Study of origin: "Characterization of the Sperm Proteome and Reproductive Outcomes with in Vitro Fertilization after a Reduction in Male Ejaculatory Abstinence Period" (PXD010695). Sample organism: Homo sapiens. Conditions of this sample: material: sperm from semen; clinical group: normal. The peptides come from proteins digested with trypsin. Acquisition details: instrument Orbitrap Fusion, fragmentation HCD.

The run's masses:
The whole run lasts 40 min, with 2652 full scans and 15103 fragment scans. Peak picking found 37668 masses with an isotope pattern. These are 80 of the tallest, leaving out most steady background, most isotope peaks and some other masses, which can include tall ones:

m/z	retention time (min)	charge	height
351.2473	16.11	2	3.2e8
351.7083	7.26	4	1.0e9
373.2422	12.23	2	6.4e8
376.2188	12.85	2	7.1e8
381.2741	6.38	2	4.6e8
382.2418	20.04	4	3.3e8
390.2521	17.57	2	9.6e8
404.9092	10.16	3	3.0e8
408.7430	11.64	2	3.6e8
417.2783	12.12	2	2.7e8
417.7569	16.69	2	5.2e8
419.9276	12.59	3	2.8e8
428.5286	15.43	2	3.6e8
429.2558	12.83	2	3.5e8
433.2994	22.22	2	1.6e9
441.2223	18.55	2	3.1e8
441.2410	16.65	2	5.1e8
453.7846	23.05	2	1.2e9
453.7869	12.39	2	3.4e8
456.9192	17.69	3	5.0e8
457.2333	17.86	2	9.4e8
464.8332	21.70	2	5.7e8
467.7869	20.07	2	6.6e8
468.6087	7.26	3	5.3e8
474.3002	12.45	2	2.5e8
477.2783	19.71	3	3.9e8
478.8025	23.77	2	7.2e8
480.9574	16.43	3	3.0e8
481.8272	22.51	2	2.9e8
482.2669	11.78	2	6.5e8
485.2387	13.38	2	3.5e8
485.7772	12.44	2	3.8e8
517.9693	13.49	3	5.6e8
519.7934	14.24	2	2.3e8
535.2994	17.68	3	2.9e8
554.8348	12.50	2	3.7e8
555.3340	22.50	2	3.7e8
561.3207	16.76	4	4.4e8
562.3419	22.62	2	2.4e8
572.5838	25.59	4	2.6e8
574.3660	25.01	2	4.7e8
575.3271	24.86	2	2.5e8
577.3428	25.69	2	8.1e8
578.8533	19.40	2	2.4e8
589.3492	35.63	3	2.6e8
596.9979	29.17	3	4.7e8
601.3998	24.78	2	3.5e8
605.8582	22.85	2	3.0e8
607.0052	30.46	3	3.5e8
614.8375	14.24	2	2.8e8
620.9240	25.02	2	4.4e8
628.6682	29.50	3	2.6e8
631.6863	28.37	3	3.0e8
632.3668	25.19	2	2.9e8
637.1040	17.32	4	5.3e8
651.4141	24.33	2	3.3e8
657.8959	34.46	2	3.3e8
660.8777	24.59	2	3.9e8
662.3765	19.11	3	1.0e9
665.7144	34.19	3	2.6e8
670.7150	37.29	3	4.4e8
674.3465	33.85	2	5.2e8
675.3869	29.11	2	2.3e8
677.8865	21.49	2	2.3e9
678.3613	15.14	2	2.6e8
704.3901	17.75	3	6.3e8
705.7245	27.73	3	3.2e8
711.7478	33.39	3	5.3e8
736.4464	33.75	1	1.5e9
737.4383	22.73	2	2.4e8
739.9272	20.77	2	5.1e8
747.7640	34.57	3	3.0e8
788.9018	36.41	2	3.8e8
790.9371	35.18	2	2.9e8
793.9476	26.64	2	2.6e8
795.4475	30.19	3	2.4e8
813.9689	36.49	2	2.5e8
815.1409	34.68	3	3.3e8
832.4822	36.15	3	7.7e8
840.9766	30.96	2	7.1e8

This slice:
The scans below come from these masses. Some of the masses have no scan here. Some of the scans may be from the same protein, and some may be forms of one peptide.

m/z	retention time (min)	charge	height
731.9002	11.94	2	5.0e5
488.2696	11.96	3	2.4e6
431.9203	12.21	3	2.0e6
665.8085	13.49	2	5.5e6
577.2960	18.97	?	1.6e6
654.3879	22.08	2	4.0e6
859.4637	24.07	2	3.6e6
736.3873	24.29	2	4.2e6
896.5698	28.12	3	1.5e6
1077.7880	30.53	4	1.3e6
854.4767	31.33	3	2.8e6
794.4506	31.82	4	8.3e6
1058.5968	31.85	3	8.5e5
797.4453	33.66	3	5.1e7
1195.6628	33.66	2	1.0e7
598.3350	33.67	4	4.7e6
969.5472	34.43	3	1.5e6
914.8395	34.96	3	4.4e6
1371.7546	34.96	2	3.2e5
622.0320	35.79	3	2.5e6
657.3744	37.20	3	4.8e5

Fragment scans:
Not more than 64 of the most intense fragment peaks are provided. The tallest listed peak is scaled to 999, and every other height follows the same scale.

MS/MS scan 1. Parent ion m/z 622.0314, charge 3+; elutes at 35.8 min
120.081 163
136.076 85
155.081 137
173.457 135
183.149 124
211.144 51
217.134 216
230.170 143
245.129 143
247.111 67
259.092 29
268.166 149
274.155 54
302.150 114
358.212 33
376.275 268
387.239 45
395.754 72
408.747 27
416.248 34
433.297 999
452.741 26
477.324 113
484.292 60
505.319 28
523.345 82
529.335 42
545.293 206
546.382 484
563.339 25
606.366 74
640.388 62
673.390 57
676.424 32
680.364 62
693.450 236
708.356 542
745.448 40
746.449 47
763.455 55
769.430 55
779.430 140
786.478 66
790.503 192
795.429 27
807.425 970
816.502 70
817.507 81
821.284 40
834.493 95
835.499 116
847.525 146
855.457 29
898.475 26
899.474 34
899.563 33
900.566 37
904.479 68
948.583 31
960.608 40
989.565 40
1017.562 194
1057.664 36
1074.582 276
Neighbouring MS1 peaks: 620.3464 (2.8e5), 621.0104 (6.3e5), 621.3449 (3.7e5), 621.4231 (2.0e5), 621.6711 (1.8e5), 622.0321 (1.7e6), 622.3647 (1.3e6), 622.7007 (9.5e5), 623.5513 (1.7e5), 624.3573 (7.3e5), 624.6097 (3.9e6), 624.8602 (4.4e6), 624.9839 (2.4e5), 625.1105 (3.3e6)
Top hit: (+229.16)-WEYVPLGPFLGK(+229.16), very high, 99%
From: Fumarylacetoacetase (FAH, P16930)
Annotation:
120.081 163 imm F
136.076 85 imm Y
155.081 137 internal GP
173.457 135 ?
183.149 124 internal PL-CO
211.144 51 internal PL
217.134 216 internal PF-CO
230.170 143 tag ion
245.129 143 internal PF
247.111 67 ?
259.092 29 ?
268.166 149 internal PLG
274.155 54 ?
302.150 114 internal GPF
358.212 33 internal PFL
376.275 268 y(1)
387.239 45 y(5)-NH3++
395.754 72 y(5)++
408.747 27 ?
416.248 34 b(1)
433.297 999 y(2)
452.741 26 ?
477.324 113 ?
484.292 60 ?
505.319 28 ?
523.345 82 ?
529.335 42 y(8)++
545.293 206 b(2)
546.382 484 y(3)
563.339 25 ?
606.366 74 ?
640.388 62 ?
673.390 57 ?
676.424 32 y(4)-NH3
680.364 62 a(3)
693.450 236 y(4)
708.356 542 b(3)
745.448 40 ?
746.449 47 ?
763.455 55 ?
769.430 55 ?
779.430 140 a(4)
786.478 66 ?
790.503 192 y(5)
795.429 27 ?
807.425 970 b(4)
816.502 70 ?
817.507 81 ?
821.284 40 ?
834.493 95 ?
835.499 116 ?
847.525 146 y(6)
855.457 29 ?
898.475 26 ?
899.474 34 ?
899.563 33 ?
900.566 37 ?
904.479 68 b(5)
948.583 31 ?
960.608 40 y(7)
989.565 40 a(6)
1017.562 194 b(6)
1057.664 36 y(8)
1074.582 276 b(7)

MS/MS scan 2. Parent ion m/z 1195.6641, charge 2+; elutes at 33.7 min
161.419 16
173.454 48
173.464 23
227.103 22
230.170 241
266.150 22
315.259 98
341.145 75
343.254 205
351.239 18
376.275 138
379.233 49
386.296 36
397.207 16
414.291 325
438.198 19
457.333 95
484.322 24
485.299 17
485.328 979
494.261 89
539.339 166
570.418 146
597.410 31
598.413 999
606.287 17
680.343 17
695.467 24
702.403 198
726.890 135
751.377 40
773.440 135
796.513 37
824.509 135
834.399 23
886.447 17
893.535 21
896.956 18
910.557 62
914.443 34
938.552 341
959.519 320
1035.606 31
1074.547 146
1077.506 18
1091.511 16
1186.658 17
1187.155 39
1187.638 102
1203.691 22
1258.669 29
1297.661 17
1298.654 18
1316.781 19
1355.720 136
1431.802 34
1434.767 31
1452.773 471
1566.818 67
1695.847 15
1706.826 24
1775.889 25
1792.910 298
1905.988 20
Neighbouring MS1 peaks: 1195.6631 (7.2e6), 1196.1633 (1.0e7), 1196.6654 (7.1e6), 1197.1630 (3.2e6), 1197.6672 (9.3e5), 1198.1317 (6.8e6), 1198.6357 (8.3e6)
Top hit: (+229.16)-LAALPENPPAIDWAYYK(+229.16), very high, 99%
From: ATP synthase peripheral stalk subunit d, mitochondrial (ATP5PD, O75947)
Annotation:
161.419 16 ?
173.454 48 ?
173.464 23 ?
227.103 22 internal PE
230.170 241 tag ion
266.150 22 internal PPA
315.259 98 a(1)
341.145 75 internal PEN
343.254 205 b(1)
351.239 18 ?
376.275 138 y(1)
379.233 49 internal PPAI
386.296 36 a(2)
397.207 16 internal PAID
414.291 325 b(2)
438.198 19 internal PENP
457.333 95 a(3)
484.322 24 ?
485.299 17 ?
485.328 979 b(3)
494.261 89 internal PPAID
539.339 166 y(2)
570.418 146 a(4)
597.410 31 ?
598.413 999 b(4)
606.287 17 internal PENPPA
680.343 17 internal PPAIDW
695.467 24 b(5)
702.403 198 y(3)
726.890 135 y(10)++
751.377 40 ?
773.440 135 y(4)
796.513 37 a(6)
824.509 135 b(6)
834.399 23 ?
886.447 17 ?
893.535 21 ?
896.956 18 y(13)++
910.557 62 a(7)
914.443 34 ?
938.552 341 b(7)
959.519 320 y(5)
1035.606 31 b(8)
1074.547 146 y(6)
1077.506 18 ?
1091.511 16 ?
1186.658 17 prec-H2O++
1187.155 39 prec-NH3++
1187.638 102 y(7)
1203.691 22 b(10)
1258.669 29 y(8)
1297.661 17 ?
1298.654 18 ?
1316.781 19 b(11)
1355.720 136 y(9)
1431.802 34 b(12)
1434.767 31 y(10)-H2O
1452.773 471 y(10)
1566.818 67 y(11)
1695.847 15 y(12)
1706.826 24 ?
1775.889 25 y(13)-NH3
1792.910 298 y(13)
1905.988 20 y(14)

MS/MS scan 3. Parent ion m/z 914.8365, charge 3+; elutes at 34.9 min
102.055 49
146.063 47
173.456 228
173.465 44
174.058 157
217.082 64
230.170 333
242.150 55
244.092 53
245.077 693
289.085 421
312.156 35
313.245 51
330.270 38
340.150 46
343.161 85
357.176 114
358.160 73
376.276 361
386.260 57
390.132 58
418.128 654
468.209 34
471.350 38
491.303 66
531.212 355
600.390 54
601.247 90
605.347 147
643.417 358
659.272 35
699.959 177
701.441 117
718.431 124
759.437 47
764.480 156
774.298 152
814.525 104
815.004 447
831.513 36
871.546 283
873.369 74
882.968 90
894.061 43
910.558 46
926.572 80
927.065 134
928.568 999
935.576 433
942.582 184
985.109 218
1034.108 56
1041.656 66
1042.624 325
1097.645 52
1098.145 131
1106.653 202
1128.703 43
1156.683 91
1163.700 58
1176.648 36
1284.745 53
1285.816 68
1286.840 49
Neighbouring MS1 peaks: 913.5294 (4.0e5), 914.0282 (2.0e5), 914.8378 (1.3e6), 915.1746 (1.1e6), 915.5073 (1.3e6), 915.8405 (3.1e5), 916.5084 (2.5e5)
Top hit: (+42.01)-MDELQDVQLTEIK(+229.16)PLLNDK(+229.16), very high, 99%
From: Protein NDRG3 (NDRG3, Q9UGV2)
Annotation:
102.055 49 imm E
146.063 47 a(1)
173.456 228 ?
173.465 44 ?
174.058 157 b(1)
217.082 64 internal DE-CO
230.170 333 tag ion
242.150 55 internal LQ
244.092 53 internal QD
245.077 693 internal DE
289.085 421 b(2)
312.156 35 ?
313.245 51 ?
330.270 38 ?
340.150 46 internal DEL-H2O
343.161 85 internal QDV
357.176 114 internal LQD
358.160 73 internal DEL
376.276 361 y(1)
386.260 57 ?
390.132 58 a(3)
418.128 654 b(3)
468.209 34 ?
471.350 38 internal IK(+229.16)
491.303 66 y(2)
531.212 355 b(4)
600.390 54 internal EIK(+229.16)
601.247 90 ?
605.347 147 y(3)
643.417 358 y(7)++
659.272 35 b(5)
699.959 177 y(8)++
701.441 117 internal TEIK(+229.16)
718.431 124 y(4)
759.437 47 ?
764.480 156 y(9)++
774.298 152 b(6)
814.525 104 ?
815.004 447 y(10)++
831.513 36 y(5)
871.546 283 y(11)++
873.369 74 b(7)
882.968 90 ?
894.061 43 ?
910.558 46 y(6)-H2O
926.572 80 y(12)-H2O++
927.065 134 y(12)-NH3++
928.568 999 y(6)
935.576 433 y(12)++
942.582 184 ?
985.109 218 y(13)++
1034.108 56 y(14)-NH3++
1041.656 66 ?
1042.624 325 y(14)++
1097.645 52 y(15)-H2O++
1098.145 131 y(15)-NH3++
1106.653 202 y(15)++
1128.703 43 ?
1156.683 91 ?
1163.700 58 ?
1176.648 36 ?
1284.745 53 ?
1285.816 68 y(7)
1286.840 49 ?

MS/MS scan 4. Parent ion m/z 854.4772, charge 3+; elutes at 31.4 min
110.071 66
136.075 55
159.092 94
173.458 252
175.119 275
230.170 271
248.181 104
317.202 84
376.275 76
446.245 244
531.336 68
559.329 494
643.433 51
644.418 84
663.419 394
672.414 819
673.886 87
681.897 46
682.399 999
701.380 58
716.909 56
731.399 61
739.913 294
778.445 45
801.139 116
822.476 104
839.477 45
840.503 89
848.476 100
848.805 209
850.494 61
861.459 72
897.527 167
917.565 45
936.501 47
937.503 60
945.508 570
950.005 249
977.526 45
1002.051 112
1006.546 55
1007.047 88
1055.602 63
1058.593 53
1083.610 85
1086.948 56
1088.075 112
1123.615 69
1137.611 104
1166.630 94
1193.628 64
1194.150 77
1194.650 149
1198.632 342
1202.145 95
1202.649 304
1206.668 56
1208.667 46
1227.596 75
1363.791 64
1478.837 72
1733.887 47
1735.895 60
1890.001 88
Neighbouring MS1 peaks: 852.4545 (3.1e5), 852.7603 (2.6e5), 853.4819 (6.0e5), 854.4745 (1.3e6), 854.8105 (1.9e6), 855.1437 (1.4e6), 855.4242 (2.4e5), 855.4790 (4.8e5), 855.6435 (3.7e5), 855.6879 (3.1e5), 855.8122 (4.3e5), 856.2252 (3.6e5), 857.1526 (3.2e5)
Top hit: (+229.16)-SELLPAGWN(+0.98)NNK(+229.16)DLYVLR, very high, 99%
From: Proteasome inhibitor PI31 subunit (PSMF1, Q92530)
Annotation:
110.071 66 ?
136.075 55 imm Y
159.092 94 imm W
173.458 252 ?
175.119 275 y(1)
230.170 271 tag ion
248.181 104 ?
317.202 84 b(1)
376.275 76 ?
446.245 244 b(2)
531.336 68 a(3)
559.329 494 b(3)
643.433 51 ?
644.418 84 a(4)
663.419 394 y(5)
672.414 819 b(4)
673.886 87 y(9)-NH3++
681.897 46 ?
682.399 999 y(9)++
701.380 58 internal N(+0.98)NNK(+229.16)
716.909 56 ?
731.399 61 y(10)-NH3++
739.913 294 y(10)++
778.445 45 y(6)
801.139 116 ?
822.476 104 ?
839.477 45 ?
840.503 89 b(6)
848.476 100 prec-H2O+++
848.805 209 prec-NH3+++
850.494 61 ?
861.459 72 y(12)++
897.527 167 b(7)
917.565 45 ?
936.501 47 y(14)-H2O++
937.503 60 ?
945.508 570 y(14)++
950.005 249 b(13)++
977.526 45 ?
1002.051 112 y(15)++
1006.546 55 b(14)++
1007.047 88 b(14)++ 13C
1055.602 63 a(8)
1058.593 53 y(16)++
1083.610 85 b(8)
1086.948 56 ?
1088.075 112 b(15)++
1123.615 69 ?
1137.611 104 b(16)++
1166.630 94 ?
1193.628 64 ?
1194.150 77 b(17)++
1194.650 149 b(17)++ 13C
1198.632 342 b(9)
1202.145 95 ?
1202.649 304 ?
1206.668 56 ?
1208.667 46 ?
1227.596 75 ?
1363.791 64 y(9)
1478.837 72 ?
1733.887 47 ?
1735.895 60 ?
1890.001 88 y(14)

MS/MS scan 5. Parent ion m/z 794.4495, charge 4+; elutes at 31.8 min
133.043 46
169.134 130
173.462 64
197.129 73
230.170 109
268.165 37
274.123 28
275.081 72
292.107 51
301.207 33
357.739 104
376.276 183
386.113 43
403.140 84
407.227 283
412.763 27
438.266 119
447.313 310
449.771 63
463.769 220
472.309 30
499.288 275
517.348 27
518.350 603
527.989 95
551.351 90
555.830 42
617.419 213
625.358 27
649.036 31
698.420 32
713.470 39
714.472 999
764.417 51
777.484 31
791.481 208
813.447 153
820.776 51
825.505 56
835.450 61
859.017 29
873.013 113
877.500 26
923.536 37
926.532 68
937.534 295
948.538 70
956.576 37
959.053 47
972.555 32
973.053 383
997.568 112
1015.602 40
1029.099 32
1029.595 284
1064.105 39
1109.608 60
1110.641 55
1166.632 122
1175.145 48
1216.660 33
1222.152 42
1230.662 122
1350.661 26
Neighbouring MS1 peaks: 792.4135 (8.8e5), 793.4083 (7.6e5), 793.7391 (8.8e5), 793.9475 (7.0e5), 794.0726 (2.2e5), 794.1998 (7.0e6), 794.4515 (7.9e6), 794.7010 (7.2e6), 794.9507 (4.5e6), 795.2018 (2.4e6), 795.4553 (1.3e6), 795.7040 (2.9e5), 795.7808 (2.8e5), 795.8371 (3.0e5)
Top hit: (+229.16)-AHIFDLAINK(+229.16)YEAIC(+57.02)NQPVAAK(+229.16) selected as M+1, very high, 99%
From: Dynein axonemal intermediate chain 1 (DNAI1, Q9UI46)
Annotation:
133.043 46 imm C(cam)
169.134 130 internal PV-CO
173.462 64 ?
197.129 73 internal PV
230.170 109 tag ion
268.165 37 internal PVA
274.123 28 internal IC(+57.02)
275.081 72 internal C(+57.02)N
292.107 51 ?
301.207 33 b(1)
357.739 104 y(5)++
376.276 183 y(1)
386.113 43 ?
403.140 84 internal C(+57.02)NQ
407.227 283 b(5)++
412.763 27 ?
438.266 119 b(2)
447.313 310 y(2)
449.771 63 ?
463.769 220 b(6)++
472.309 30 internal NK(+229.16)
499.288 275 b(7)++
517.348 27 ?
518.350 603 y(3)
527.989 95 b(10)+++
551.351 90 b(3)
555.830 42 b(8)++
617.419 213 y(4)
625.358 27 b(12)+++
649.036 31 b(13)+++
698.420 32 b(4)
713.470 39 ?
714.472 999 y(5)
764.417 51 internal NK(+229.16)YE
777.484 31 ?
791.481 208 b(10)++
813.447 153 b(5)
820.776 51 b(17)+++
825.505 56 y(6)-NH3
835.450 61 ?
859.017 29 ?
873.013 113 b(11)++
877.500 26 ?
923.536 37 ?
926.532 68 b(6)
937.534 295 b(12)++
948.538 70 ?
956.576 37 y(7)
959.053 47 ?
972.555 32 ?
973.053 383 b(13)++
997.568 112 b(7)
1015.602 40 ?
1029.099 32 ?
1029.595 284 b(14)++
1064.105 39 ?
1109.608 60 b(15)++
1110.641 55 ?
1166.632 122 b(16)++
1175.145 48 ?
1216.660 33 ?
1222.152 42 b(17)-NH3++
1230.662 122 b(17)++
1350.661 26 ?

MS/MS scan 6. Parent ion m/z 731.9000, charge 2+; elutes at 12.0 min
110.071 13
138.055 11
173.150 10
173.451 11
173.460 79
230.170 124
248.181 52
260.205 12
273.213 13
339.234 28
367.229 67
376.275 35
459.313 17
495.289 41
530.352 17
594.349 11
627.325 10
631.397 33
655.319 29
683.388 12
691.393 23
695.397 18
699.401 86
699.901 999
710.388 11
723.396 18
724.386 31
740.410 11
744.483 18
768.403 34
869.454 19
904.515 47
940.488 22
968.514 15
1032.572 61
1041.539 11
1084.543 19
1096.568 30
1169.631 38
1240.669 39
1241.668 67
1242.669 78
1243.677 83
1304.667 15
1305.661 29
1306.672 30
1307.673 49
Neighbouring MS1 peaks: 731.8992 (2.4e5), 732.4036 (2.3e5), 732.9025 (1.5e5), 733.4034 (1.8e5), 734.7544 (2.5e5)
Top hit: (+229.16)-HQC(+57.02)ITAM(+15.99)K(+229.16), very high, 99%
From: Nuclear pore complex protein Nup98-Nup96 (NUP98, P52948)
Annotation:
110.071 13 imm H
138.055 11 ?
173.150 10 ?
173.451 11 ?
173.460 79 ?
230.170 124 tag ion
248.181 52 ?
260.205 12 ?
273.213 13 ?
339.234 28 a(1)
367.229 67 b(1)
376.275 35 y(1)
459.313 17 y(2)-CH4SO
495.289 41 b(2)
530.352 17 y(3)-CH4SO
594.349 11 y(3)
627.325 10 a(3)
631.397 33 y(4)-CH4SO
655.319 29 b(3)
683.388 12 ?
691.393 23 ?
695.397 18 y(4)
699.401 86 ?
699.901 999 prec-CH4SO++
710.388 11 ?
723.396 18 ?
724.386 31 ?
740.410 11 a(4)
744.483 18 y(5)-CH4SO
768.403 34 b(4)
869.454 19 b(5)
904.515 47 y(6)-CH4SO
940.488 22 b(6)
968.514 15 y(6)
1032.572 61 y(7)-CH4SO
1041.539 11 ?
1084.543 19 ?
1096.568 30 y(7)
1169.631 38 ?
1240.669 39 ?
1241.668 67 ?
1242.669 78 ?
1243.677 83 ?
1304.667 15 ?
1305.661 29 ?
1306.672 30 ?
1307.673 49 ?

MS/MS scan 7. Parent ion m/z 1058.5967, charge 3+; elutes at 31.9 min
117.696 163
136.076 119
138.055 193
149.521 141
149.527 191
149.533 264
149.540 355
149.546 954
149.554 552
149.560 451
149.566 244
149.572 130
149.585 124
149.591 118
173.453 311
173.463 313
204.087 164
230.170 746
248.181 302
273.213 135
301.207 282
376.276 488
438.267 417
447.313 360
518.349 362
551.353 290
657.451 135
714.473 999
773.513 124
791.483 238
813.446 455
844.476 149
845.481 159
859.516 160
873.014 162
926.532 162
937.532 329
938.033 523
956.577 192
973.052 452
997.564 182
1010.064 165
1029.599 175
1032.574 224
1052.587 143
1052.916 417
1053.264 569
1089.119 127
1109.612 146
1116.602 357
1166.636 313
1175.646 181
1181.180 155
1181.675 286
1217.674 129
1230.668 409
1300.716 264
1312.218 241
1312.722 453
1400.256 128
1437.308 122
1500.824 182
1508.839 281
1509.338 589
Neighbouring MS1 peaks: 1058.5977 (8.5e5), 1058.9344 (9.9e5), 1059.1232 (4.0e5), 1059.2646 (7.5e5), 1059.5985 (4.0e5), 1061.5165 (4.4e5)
Top hit: (+229.16)-AHIFDLAINK(+229.16)YEAIC(+57.02)NQPVAAK(+229.16), very high, 99%
From: Dynein axonemal intermediate chain 1 (DNAI1, Q9UI46)
Annotation:
117.696 163 ?
136.076 119 imm Y
138.055 193 ?
149.521 141 ?
149.527 191 ?
149.533 264 ?
149.540 355 ?
149.546 954 ?
149.554 552 ?
149.560 451 ?
149.566 244 ?
149.572 130 ?
149.585 124 ?
149.591 118 ?
173.453 311 ?
173.463 313 ?
204.087 164 ?
230.170 746 tag ion
248.181 302 ?
273.213 135 a(1)
301.207 282 b(1)
376.276 488 y(1)
438.267 417 b(2)
447.313 360 y(2)
518.349 362 y(3)
551.353 290 b(3)
657.451 135 ?
714.473 999 y(5)
773.513 124 ?
791.483 238 b(10)++
813.446 455 b(5)
844.476 149 ?
845.481 159 ?
859.516 160 ?
873.014 162 b(11)++
926.532 162 b(6)
937.532 329 b(12)++
938.033 523 b(12)++ 13C
956.577 192 y(7)
973.052 452 b(13)++
997.564 182 b(7)
1010.064 165 ?
1029.599 175 b(14)++
1032.574 224 y(14)++
1052.587 143 prec-H2O+++
1052.916 417 prec-NH3+++
1053.264 569 ?
1089.119 127 y(15)++
1109.612 146 b(15)++
1116.602 357 y(8)
1166.636 313 b(16)++
1175.646 181 ?
1181.180 155 y(17)++
1181.675 286 y(17)++ 13C
1217.674 129 ?
1230.668 409 b(17)++
1300.716 264 y(10)
1312.218 241 y(19)++
1312.722 453 y(19)++ 13C
1400.256 128 ?
1437.308 122 y(21)++
1500.824 182 ?
1508.839 281 ?
1509.338 589 ?

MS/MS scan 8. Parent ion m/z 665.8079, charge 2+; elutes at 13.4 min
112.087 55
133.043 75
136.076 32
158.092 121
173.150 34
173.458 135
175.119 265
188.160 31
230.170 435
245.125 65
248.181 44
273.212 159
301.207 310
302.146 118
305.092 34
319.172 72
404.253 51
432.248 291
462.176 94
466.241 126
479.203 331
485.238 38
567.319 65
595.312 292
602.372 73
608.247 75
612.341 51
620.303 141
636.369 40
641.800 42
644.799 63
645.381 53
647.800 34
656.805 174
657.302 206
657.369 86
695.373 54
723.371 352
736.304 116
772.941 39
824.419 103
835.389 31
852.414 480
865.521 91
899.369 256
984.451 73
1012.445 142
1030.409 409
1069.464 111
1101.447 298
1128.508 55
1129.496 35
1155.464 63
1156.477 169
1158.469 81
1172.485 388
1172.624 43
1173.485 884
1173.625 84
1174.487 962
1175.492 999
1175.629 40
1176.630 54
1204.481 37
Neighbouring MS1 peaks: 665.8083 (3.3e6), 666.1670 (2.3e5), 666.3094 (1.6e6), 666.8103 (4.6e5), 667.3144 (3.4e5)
Top hit: (+229.16)-AMYQEC(+57.02)GSR, very high, 99%
From: Actin-like protein 10 (ACTL10, Q5JWF8)
Annotation:
112.087 55 imm R-NH3
133.043 75 imm C(cam)
136.076 32 imm Y
158.092 121 y(1)-NH3
173.150 34 ?
173.458 135 ?
175.119 265 y(1)
188.160 31 ?
230.170 435 tag ion
245.125 65 y(2)-NH3
248.181 44 ?
273.212 159 a(1)
301.207 310 b(1)
302.146 118 y(3)-NH3
305.092 34 internal C(+57.02)GS
319.172 72 y(3)
404.253 51 a(2)
432.248 291 b(2)
462.176 94 y(4)-NH3
466.241 126 ?
479.203 331 y(4)
485.238 38 ?
567.319 65 a(3)
595.312 292 b(3)
602.372 73 ?
608.247 75 y(5)
612.341 51 ?
620.303 141 ?
636.369 40 ?
641.800 42 ?
644.799 63 ?
645.381 53 ?
647.800 34 ?
656.805 174 prec-H2O++
657.302 206 prec-H2O++ 13C
657.369 86 ?
695.373 54 a(4)
723.371 352 b(4)
736.304 116 y(6)
772.941 39 ?
824.419 103 a(5)
835.389 31 b(5)-NH3
852.414 480 b(5)
865.521 91 ?
899.369 256 y(7)
984.451 73 a(6)
1012.445 142 b(6)
1030.409 409 y(8)
1069.464 111 b(7)
1101.447 298 ?
1128.508 55 ?
1129.496 35 ?
1155.464 63 ?
1156.477 169 ?
1158.469 81 ?
1172.485 388 ?
1172.624 43 ?
1173.485 884 ?
1173.625 84 ?
1174.487 962 ?
1175.492 999 ?
1175.629 40 ?
1176.630 54 ?
1204.481 37 ?

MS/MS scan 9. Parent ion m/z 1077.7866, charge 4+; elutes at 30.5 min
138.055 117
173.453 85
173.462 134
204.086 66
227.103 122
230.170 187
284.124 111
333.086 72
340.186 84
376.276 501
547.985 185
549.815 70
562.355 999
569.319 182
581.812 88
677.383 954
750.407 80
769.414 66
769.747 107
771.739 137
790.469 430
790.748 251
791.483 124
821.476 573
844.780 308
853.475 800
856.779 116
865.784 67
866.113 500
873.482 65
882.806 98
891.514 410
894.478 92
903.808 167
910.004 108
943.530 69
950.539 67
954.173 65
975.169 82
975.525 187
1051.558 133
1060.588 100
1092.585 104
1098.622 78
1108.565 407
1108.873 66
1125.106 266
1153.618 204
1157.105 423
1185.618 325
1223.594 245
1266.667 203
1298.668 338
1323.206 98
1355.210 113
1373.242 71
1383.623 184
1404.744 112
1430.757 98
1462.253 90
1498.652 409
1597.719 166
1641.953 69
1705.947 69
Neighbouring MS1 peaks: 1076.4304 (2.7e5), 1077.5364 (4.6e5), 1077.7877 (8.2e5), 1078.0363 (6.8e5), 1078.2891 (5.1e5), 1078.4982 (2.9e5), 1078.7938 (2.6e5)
Top hit: (+229.16)-M(+15.99)K(+229.16)SEPDK(+229.16)ADPFSFEGPEIVDC(+57.02)DGC(+57.02)TIDWK(+229.16) selected as M+2, very high, 98%
From: Nucleosome assembly protein 1-like 4 (NAP1L4, Q99733)
Annotation:
138.055 117 ?
173.453 85 ?
173.462 134 ?
204.086 66 ?
227.103 122 internal EP
230.170 187 tag ion
284.124 111 internal ADP
333.086 72 internal C(+57.02)DG
340.186 84 internal PEI
376.276 501 y(1)
547.985 185 ?
549.815 70 ?
562.355 999 y(2)
569.319 182 b(9)+++
581.812 88 b(6)++
677.383 954 y(3)
750.407 80 ?
769.414 66 ?
769.747 107 ?
771.739 137 b(14)+++
790.469 430 y(4)
790.748 251 b(15)+++
791.483 124 ?
821.476 573 ?
844.780 308 ?
853.475 800 b(9)++
856.779 116 ?
865.784 67 ?
866.113 500 b(17)+++
873.482 65 ?
882.806 98 ?
891.514 410 y(5)
894.478 92 ?
903.808 167 b(18)+++
910.004 108 ?
943.530 69 ?
950.539 67 b(4)
954.173 65 ?
975.169 82 b(20)+++
975.525 187 ?
1051.558 133 ?
1060.588 100 ?
1092.585 104 b(13)++
1098.622 78 b(6)-CH4SO
1108.565 407 y(7)
1108.873 66 ?
1125.106 266 ?
1153.618 204 ?
1157.105 423 b(14)++
1185.618 325 b(15)++
1223.594 245 y(8)
1266.667 203 ?
1298.668 338 b(17)++
1323.206 98 ?
1355.210 113 b(18)++
1373.242 71 ?
1383.623 184 y(9)
1404.744 112 b(19)++
1430.757 98 ?
1462.253 90 b(20)++
1498.652 409 y(10)
1597.719 166 y(11)
1641.953 69 b(9)-CH4SO
1705.947 69 b(9)

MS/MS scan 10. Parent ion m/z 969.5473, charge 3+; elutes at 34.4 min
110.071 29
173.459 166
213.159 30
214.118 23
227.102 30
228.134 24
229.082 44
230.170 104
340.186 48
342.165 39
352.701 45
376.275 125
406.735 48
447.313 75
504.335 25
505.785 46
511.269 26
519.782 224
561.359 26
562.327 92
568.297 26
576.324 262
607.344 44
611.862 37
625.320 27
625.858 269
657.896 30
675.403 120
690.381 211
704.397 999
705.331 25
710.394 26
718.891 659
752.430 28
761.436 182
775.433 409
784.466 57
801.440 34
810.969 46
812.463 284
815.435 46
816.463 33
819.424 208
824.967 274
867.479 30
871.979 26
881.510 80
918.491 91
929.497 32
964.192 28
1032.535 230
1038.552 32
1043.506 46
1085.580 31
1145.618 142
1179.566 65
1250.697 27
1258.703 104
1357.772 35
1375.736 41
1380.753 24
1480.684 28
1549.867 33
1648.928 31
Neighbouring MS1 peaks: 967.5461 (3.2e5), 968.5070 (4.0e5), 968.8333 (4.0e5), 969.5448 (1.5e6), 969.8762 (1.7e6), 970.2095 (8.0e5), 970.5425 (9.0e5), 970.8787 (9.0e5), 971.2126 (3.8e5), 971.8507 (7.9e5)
Top hit: (+229.16)-FALNHPELVEGLVLINVDPC(+57.02)AK(+229.16), very high, 99%
From: Protein NDRG3 (NDRG3, Q9UGV2)
Annotation:
110.071 29 imm H
173.459 166 ?
213.159 30 internal LV
214.118 23 internal NV
227.102 30 internal PE
228.134 24 internal LN
229.082 44 ?
230.170 104 tag ion
340.186 48 internal PEL
342.165 39 ?
352.701 45 y(4)++
376.275 125 y(1)
406.735 48 b(5)++
447.313 75 y(2)
504.335 25 ?
505.785 46 ?
511.269 26 b(7)-NH3++
519.782 224 b(7)++
561.359 26 b(3)
562.327 92 ?
568.297 26 internal PELVE
576.324 262 b(8)++
607.344 44 y(3)
611.862 37 ?
625.320 27 internal PELVEG
625.858 269 b(9)++
657.896 30 ?
675.403 120 b(4)
690.381 211 b(10)++
704.397 999 y(4)
705.331 25 ?
710.394 26 ?
718.891 659 b(11)++
752.430 28 ?
761.436 182 ?
775.433 409 b(12)++
784.466 57 a(5)
801.440 34 ?
810.969 46 ?
812.463 284 b(5)
815.435 46 ?
816.463 33 ?
819.424 208 y(5)
824.967 274 b(13)++
867.479 30 ?
871.979 26 ?
881.510 80 b(14)++
918.491 91 y(6)
929.497 32 ?
964.192 28 ?
1032.535 230 y(7)
1038.552 32 b(7)
1043.506 46 ?
1085.580 31 ?
1145.618 142 y(8)
1179.566 65 ?
1250.697 27 ?
1258.703 104 y(9)
1357.772 35 y(10)
1375.736 41 ?
1380.753 24 ?
1480.684 28 ?
1549.867 33 b(12)
1648.928 31 b(13)

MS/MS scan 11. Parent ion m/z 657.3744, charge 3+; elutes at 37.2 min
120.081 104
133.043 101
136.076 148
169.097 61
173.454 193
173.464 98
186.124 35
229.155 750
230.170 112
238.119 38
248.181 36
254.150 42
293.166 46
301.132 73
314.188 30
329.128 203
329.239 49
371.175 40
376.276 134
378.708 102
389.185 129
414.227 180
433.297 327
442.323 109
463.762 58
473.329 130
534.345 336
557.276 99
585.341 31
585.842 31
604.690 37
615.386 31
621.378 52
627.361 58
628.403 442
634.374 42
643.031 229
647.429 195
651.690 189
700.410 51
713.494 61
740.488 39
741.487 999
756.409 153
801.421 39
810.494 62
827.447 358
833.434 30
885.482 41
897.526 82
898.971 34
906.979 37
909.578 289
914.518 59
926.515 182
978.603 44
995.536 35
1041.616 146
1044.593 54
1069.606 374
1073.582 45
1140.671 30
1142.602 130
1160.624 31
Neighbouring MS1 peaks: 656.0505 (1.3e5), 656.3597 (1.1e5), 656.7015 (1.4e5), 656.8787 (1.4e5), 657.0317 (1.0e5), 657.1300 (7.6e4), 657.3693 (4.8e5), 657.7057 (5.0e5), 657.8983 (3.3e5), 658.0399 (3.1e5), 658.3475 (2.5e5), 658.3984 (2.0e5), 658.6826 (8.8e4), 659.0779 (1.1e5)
Top hit: (+229.16)-NSPVEAVFSYLTGK(+229.16), very high, 99%
From: Nuclear pore complex protein Nup98-Nup96 (NUP98, P52948)
Annotation:
120.081 104 imm F
133.043 101 ?
136.076 148 imm Y
169.097 61 ?
173.454 193 ?
173.464 98 ?
186.124 35 ?
229.155 750 ?
230.170 112 tag ion
238.119 38 ?
248.181 36 ?
254.150 42 ?
293.166 46 ?
301.132 73 ?
314.188 30 ?
329.128 203 ?
329.239 49 ?
371.175 40 ?
376.276 134 y(1)
378.708 102 ?
389.185 129 ?
414.227 180 ?
433.297 327 y(2)
442.323 109 ?
463.762 58 ?
473.329 130 ?
534.345 336 y(3)
557.276 99 ?
585.341 31 ?
585.842 31 ?
604.690 37 ?
615.386 31 ?
621.378 52 ?
627.361 58 b(4)
628.403 442 ?
634.374 42 ?
643.031 229 ?
647.429 195 y(4)
651.690 189 prec-NH3+++
700.410 51 ?
713.494 61 ?
740.488 39 ?
741.487 999 ?
756.409 153 b(5)
801.421 39 ?
810.494 62 y(5)
827.447 358 b(6)
833.434 30 ?
885.482 41 ?
897.526 82 y(6)
898.971 34 ?
906.979 37 ?
909.578 289 ?
914.518 59 ?
926.515 182 b(7)
978.603 44 ?
995.536 35 ?
1041.616 146 ?
1044.593 54 y(7)
1069.606 374 ?
1073.582 45 b(8)
1140.671 30 ?
1142.602 130 b(9)-H2O
1160.624 31 b(9)

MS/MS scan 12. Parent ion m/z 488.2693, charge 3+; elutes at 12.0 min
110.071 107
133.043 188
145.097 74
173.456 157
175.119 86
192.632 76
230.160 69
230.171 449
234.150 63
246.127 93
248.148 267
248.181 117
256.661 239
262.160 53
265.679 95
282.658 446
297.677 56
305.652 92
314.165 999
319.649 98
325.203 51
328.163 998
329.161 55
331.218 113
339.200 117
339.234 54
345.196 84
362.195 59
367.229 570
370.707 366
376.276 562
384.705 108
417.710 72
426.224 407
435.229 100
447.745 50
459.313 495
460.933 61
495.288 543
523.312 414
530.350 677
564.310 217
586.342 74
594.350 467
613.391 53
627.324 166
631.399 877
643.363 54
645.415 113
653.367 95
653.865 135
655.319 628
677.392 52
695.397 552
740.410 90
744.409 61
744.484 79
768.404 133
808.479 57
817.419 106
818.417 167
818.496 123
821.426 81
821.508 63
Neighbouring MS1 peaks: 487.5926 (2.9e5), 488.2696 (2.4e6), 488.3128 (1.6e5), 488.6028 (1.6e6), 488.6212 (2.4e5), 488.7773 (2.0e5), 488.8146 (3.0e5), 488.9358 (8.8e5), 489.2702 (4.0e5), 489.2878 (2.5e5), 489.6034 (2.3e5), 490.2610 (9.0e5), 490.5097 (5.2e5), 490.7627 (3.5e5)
The same neutral mass as scan 6, in a different charge state and at about the same time. Shared peaks include scan 6's b(1), b(2), b(3), b(4), y(1), y(3) and y(4).
Top hit: (+229.16)-HQC(+57.02)ITAM(+15.99)K(+229.16), very high, 99%
From: Nuclear pore complex protein Nup98-Nup96 (NUP98, P52948)
Annotation:
110.071 107 imm H
133.043 188 imm C(cam)
145.097 74 ?
173.456 157 ?
175.119 86 ?
192.632 76 ?
230.160 69 y(2)-CH4SO++
230.171 449 tag ion
234.150 63 ?
246.127 93 ?
248.148 267 b(2)++
248.181 117 ?
256.661 239 ?
262.160 53 y(2)++
265.679 95 y(3)-CH4SO++
282.658 446 ?
297.677 56 y(3)++
305.652 92 ?
314.165 999 ?
319.649 98 b(3)-NH3++
325.203 51 ?
328.163 998 b(3)++
329.161 55 ?
331.218 113 ?
339.200 117 y(4)-H2O++
339.234 54 a(1)
345.196 84 ?
362.195 59 ?
367.229 570 b(1)
370.707 366 ?
376.276 562 y(1)
384.705 108 b(4)++
417.710 72 ?
426.224 407 b(5)-H2O++
435.229 100 b(5)++
447.745 50 ?
459.313 495 y(2)-CH4SO
460.933 61 ?
495.288 543 b(2)
523.312 414 y(2)
530.350 677 y(3)-CH4SO
564.310 217 ?
586.342 74 ?
594.350 467 y(3)
613.391 53 ?
627.324 166 a(3)
631.399 877 y(4)-CH4SO
643.363 54 ?
645.415 113 ?
653.367 95 ?
653.865 135 ?
655.319 628 b(3)
677.392 52 y(4)-H2O
695.397 552 y(4)
740.410 90 a(4)
744.409 61 ?
744.484 79 y(5)-CH4SO
768.404 133 b(4)
808.479 57 y(5)
817.419 106 ?
818.417 167 ?
818.496 123 ?
821.426 81 ?
821.508 63 ?

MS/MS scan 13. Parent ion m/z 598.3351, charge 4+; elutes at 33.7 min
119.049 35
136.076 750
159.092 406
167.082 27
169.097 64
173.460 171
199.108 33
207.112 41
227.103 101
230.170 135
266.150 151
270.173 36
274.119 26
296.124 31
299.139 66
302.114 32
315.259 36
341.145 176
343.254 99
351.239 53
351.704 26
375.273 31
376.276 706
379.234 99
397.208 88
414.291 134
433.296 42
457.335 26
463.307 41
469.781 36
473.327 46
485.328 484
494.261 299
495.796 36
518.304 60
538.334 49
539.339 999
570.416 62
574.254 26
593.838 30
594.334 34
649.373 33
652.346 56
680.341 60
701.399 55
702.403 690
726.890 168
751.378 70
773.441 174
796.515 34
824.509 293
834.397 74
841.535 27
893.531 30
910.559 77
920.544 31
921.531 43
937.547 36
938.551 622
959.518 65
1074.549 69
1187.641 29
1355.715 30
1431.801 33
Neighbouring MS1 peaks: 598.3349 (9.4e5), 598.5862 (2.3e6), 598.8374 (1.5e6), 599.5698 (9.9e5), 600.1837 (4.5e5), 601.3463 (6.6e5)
Same neutral mass as scan 2, at another charge and at about the same time. Shared peaks include scan 2's y(1), y(2), y(3), y(4), y(5), y(6), y(9) and y(10)++.
Top hit: (+229.16)-LAALPENPPAIDWAYYK(+229.16), very high, 99%
From: ATP synthase peripheral stalk subunit d, mitochondrial (ATP5PD, O75947)
Annotation:
119.049 35 ?
136.076 750 imm Y
159.092 406 imm W
167.082 27 ?
169.097 64 internal PA
173.460 171 ?
199.108 33 internal PE-CO
207.112 41 ?
227.103 101 internal PE
230.170 135 tag ion
266.150 151 internal PPA
270.173 36 y(2)++
274.119 26 internal DW-CO
296.124 31 ?
299.139 66 ?
302.114 32 internal DW
315.259 36 a(1)
341.145 176 internal PEN
343.254 99 b(1)
351.239 53 ?
351.704 26 y(3)++
375.273 31 ?
376.276 706 y(1)
379.234 99 internal PPAI
397.208 88 internal PAID
414.291 134 b(2)
433.296 42 ?
457.335 26 a(3)
463.307 41 ?
469.781 36 ?
473.327 46 ?
485.328 484 b(3)
494.261 299 internal PPAID
495.796 36 ?
518.304 60 ?
538.334 49 ?
539.339 999 y(2)
570.416 62 ?
574.254 26 ?
593.838 30 prec-H2O++++
594.334 34 ?
649.373 33 ?
652.346 56 ?
680.341 60 internal PPAIDW
701.399 55 ?
702.403 690 y(3)
726.890 168 y(10)++
751.378 70 ?
773.441 174 y(4)
796.515 34 a(6)
824.509 293 b(6)
834.397 74 ?
841.535 27 ?
893.531 30 ?
910.559 77 a(7)
920.544 31 b(7)-H2O
921.531 43 b(7)-NH3
937.547 36 ?
938.551 622 b(7)
959.518 65 y(5)
1074.549 69 y(6)
1187.641 29 ?
1355.715 30 y(9)
1431.801 33 b(12)

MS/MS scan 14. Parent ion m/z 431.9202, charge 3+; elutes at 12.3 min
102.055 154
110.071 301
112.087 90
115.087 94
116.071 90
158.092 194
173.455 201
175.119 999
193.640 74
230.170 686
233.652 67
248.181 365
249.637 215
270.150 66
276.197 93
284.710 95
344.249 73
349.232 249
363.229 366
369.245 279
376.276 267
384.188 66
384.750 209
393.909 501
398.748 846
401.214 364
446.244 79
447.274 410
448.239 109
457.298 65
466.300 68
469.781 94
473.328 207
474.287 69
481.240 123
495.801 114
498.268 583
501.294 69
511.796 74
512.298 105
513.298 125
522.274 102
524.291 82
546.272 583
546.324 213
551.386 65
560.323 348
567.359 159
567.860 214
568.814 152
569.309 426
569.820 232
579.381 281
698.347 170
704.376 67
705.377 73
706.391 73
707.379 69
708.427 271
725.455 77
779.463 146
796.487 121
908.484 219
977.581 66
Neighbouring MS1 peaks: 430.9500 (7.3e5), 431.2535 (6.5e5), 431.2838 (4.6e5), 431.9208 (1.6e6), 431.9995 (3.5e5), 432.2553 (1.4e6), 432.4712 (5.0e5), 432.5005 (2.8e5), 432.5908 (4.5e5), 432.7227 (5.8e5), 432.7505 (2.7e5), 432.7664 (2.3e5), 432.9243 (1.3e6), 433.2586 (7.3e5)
Top hit: (+229.16)-RPLEAPPER, very high, 99%
From: Tumor necrosis factor alpha-induced protein 2 (TNFAIP2, Q03169)
Annotation:
102.055 154 imm E
110.071 301 ?
112.087 90 imm R-NH3
115.087 94 ?
116.071 90 ?
158.092 194 y(1)-NH3
173.455 201 ?
175.119 999 y(1)
193.640 74 b(1)++
230.170 686 tag ion
233.652 67 b(2)-NH3++
248.181 365 ?
249.637 215 y(4)++
270.150 66 ?
276.197 93 ?
284.710 95 ?
344.249 73 ?
349.232 249 ?
363.229 366 b(4)++
369.245 279 ?
376.276 267 ?
384.188 66 y(3)-NH3
384.750 209 ?
393.909 501 ?
398.748 846 b(5)++
401.214 364 y(3)
446.244 79 ?
447.274 410 b(6)++
448.239 109 ?
457.298 65 ?
466.300 68 b(2)-NH3
469.781 94 ?
473.328 207 ?
474.287 69 ?
481.240 123 y(4)-NH3
495.801 114 b(7)++
498.268 583 y(4)
501.294 69 ?
511.796 74 ?
512.298 105 ?
513.298 125 ?
522.274 102 ?
524.291 82 ?
546.272 583 ?
546.324 213 ?
551.386 65 ?
560.323 348 b(8)++
567.359 159 ?
567.860 214 ?
568.814 152 ?
569.309 426 y(5)
569.820 232 ?
579.381 281 b(3)-NH3
698.347 170 y(6)
704.376 67 ?
705.377 73 ?
706.391 73 ?
707.379 69 ?
708.427 271 b(4)-NH3
725.455 77 b(4)
779.463 146 b(5)-NH3
796.487 121 b(5)
908.484 219 y(8)
977.581 66 ?

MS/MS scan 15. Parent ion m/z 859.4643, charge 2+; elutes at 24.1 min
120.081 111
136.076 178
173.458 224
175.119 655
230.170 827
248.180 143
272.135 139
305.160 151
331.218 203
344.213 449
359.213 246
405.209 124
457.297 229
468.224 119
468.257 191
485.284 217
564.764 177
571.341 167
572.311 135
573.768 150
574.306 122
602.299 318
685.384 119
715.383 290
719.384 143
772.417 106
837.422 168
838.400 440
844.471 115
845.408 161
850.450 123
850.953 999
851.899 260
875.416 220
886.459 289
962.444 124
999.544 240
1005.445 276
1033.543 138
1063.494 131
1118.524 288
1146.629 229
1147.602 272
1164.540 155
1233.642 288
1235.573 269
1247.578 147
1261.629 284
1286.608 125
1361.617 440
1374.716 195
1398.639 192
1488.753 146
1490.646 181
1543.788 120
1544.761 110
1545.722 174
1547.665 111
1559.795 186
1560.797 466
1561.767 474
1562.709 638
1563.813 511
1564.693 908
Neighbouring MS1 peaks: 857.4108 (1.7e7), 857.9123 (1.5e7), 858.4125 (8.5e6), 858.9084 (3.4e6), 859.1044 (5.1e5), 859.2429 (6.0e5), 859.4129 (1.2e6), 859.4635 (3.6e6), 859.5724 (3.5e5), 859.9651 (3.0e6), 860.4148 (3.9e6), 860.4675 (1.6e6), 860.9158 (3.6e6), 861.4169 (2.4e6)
Top hit: (+229.16)-NLNNSNLFSPVNR, very high, 99%
From: Nuclear pore complex protein Nup98-Nup96 (NUP98, P52948)
Annotation:
120.081 111 imm F
136.076 178 ?
173.458 224 ?
175.119 655 y(1)
230.170 827 tag ion
248.180 143 ?
272.135 139 y(2)-NH3
305.160 151 ?
331.218 203 ?
344.213 449 b(1)
359.213 246 ?
405.209 124 ?
457.297 229 b(2)
468.224 119 ?
468.257 191 y(4)-NH3
485.284 217 y(4)
564.764 177 ?
571.341 167 b(3)
572.311 135 y(5)
573.768 150 ?
574.306 122 ?
602.299 318 ?
685.384 119 b(4)
715.383 290 ?
719.384 143 y(6)
772.417 106 b(5)
837.422 168 ?
838.400 440 ?
844.471 115 ?
845.408 161 ?
850.450 123 ?
850.953 999 prec-NH3++
851.899 260 ?
875.416 220 ?
886.459 289 b(6)
962.444 124 ?
999.544 240 b(7)
1005.445 276 ?
1033.543 138 y(9)
1063.494 131 ?
1118.524 288 ?
1146.629 229 ?
1147.602 272 ?
1164.540 155 ?
1233.642 288 b(9)
1235.573 269 ?
1247.578 147 ?
1261.629 284 y(11)
1286.608 125 ?
1361.617 440 ?
1374.716 195 y(12)
1398.639 192 ?
1488.753 146 ?
1490.646 181 ?
1543.788 120 ?
1544.761 110 ?
1545.722 174 ?
1547.665 111 ?
1559.795 186 ?
1560.797 466 ?
1561.767 474 ?
1562.709 638 ?
1563.813 511 ?
1564.693 908 ?

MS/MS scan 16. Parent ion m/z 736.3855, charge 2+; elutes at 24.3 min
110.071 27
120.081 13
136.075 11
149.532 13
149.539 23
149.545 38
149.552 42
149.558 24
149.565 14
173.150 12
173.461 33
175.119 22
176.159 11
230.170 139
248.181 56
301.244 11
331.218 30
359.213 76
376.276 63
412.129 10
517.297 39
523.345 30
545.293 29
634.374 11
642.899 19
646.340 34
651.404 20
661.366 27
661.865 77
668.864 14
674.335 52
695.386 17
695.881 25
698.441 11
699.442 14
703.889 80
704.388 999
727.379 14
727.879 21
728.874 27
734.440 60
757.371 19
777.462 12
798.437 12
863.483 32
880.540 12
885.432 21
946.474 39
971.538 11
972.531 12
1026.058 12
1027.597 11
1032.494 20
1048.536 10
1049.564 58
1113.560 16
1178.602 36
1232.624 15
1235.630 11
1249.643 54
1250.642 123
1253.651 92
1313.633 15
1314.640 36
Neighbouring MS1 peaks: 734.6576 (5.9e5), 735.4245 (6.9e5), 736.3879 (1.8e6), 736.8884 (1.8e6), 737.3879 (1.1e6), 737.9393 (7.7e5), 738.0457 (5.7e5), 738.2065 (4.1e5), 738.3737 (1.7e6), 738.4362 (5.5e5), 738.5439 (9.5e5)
Top hit: (+229.16)-EWEM(+15.99)QFK(+229.16), very high, 99%
From: Membrane-associated progesterone receptor component 2 (PGRMC2, O15173)
Annotation:
110.071 27 ?
120.081 13 imm F
136.075 11 ?
149.532 13 ?
149.539 23 ?
149.545 38 ?
149.552 42 ?
149.558 24 ?
149.565 14 ?
173.150 12 ?
173.461 33 ?
175.119 22 ?
176.159 11 ?
230.170 139 tag ion
248.181 56 ?
301.244 11 ?
331.218 30 a(1)
359.213 76 b(1)
376.276 63 y(1)
412.129 10 ?
517.297 39 a(2)
523.345 30 y(2)
545.293 29 b(2)
634.374 11 y(3)-NH3
642.899 19 ?
646.340 34 a(3)
651.404 20 y(3)
661.366 27 ?
661.865 77 ?
668.864 14 ?
674.335 52 b(3)
695.386 17 ?
695.881 25 ?
698.441 11 ?
699.442 14 ?
703.889 80 ?
704.388 999 prec-CH4SO++
727.379 14 prec-H2O++
727.879 21 prec-NH3++
728.874 27 ?
734.440 60 y(4)-CH4SO
757.371 19 b(4)-CH4SO
777.462 12 ?
798.437 12 y(4)
863.483 32 y(5)-CH4SO
880.540 12 ?
885.432 21 b(5)-CH4SO
946.474 39 ?
971.538 11 ?
972.531 12 ?
1026.058 12 ?
1027.597 11 ?
1032.494 20 b(6)-CH4SO
1048.536 10 ?
1049.564 58 y(6)-CH4SO
1113.560 16 y(6)
1178.602 36 ?
1232.624 15 ?
1235.630 11 ?
1249.643 54 ?
1250.642 123 ?
1253.651 92 ?
1313.633 15 ?
1314.640 36 ?

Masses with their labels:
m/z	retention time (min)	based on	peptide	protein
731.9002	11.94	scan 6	(+229.16)-HQC(+57.02)ITAM(+15.99)K(+229.16)	NUP98
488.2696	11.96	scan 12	(+229.16)-HQC(+57.02)ITAM(+15.99)K(+229.16)	NUP98
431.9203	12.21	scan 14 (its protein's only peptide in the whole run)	(+229.16)-RPLEAPPER	TNFAIP2 (rests on one peptide)
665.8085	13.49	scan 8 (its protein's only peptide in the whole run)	(+229.16)-AMYQEC(+57.02)GSR	ACTL10 (rests on one peptide)
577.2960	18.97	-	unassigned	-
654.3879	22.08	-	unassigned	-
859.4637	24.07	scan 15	(+229.16)-NLNNSNLFSPVNR	NUP98
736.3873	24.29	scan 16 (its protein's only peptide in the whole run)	(+229.16)-EWEM(+15.99)QFK(+229.16)	PGRMC2 (rests on one peptide)
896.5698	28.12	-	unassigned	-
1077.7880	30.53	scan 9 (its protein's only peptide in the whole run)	(+229.16)-M(+15.99)K(+229.16)SEPDK(+229.16)ADPFSFEGPEIVDC(+57.02)DGC(+57.02)TIDWK(+229.16) selected as M+2	NAP1L4 (rests on one peptide)
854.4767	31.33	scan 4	(+229.16)-SELLPAGWN(+0.98)NNK(+229.16)DLYVLR	PSMF1
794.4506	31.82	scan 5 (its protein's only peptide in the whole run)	(+229.16)-AHIFDLAINK(+229.16)YEAIC(+57.02)NQPVAAK(+229.16) selected as M+1	DNAI1 (rests on one peptide)
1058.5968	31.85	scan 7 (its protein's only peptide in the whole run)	(+229.16)-AHIFDLAINK(+229.16)YEAIC(+57.02)NQPVAAK(+229.16)	DNAI1 (rests on one peptide)
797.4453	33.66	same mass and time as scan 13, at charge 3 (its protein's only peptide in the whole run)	(+229.16)-LAALPENPPAIDWAYYK(+229.16)	ATP5PD (rests on one peptide)
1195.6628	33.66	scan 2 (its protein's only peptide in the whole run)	(+229.16)-LAALPENPPAIDWAYYK(+229.16)	ATP5PD (rests on one peptide)
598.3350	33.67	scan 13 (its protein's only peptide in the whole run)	(+229.16)-LAALPENPPAIDWAYYK(+229.16)	ATP5PD (rests on one peptide)
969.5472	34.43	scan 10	(+229.16)-FALNHPELVEGLVLINVDPC(+57.02)AK(+229.16)	NDRG3
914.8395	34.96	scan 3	(+42.01)-MDELQDVQLTEIK(+229.16)PLLNDK(+229.16)	NDRG3
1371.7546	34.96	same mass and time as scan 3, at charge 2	(+42.01)-MDELQDVQLTEIK(+229.16)PLLNDK(+229.16)	NDRG3
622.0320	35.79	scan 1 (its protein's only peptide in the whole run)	(+229.16)-WEYVPLGPFLGK(+229.16)	FAH (rests on one peptide)
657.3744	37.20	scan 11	(+229.16)-NSPVEAVFSYLTGK(+229.16)	NUP98

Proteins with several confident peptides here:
- Scans 3 and 10: 2 peptides of Protein NDRG3 (NDRG3, Q9UGV2). These scans cover residues 1-19 and 147-168 of its 375 residues.
- Scans 6, 11, 12 and 15: 3 peptides of Nuclear pore complex protein Nup98-Nup96 (NUP98, P52948). These scans cover residues 186-193, 604-616 and 1328-1341 of its 1817 residues.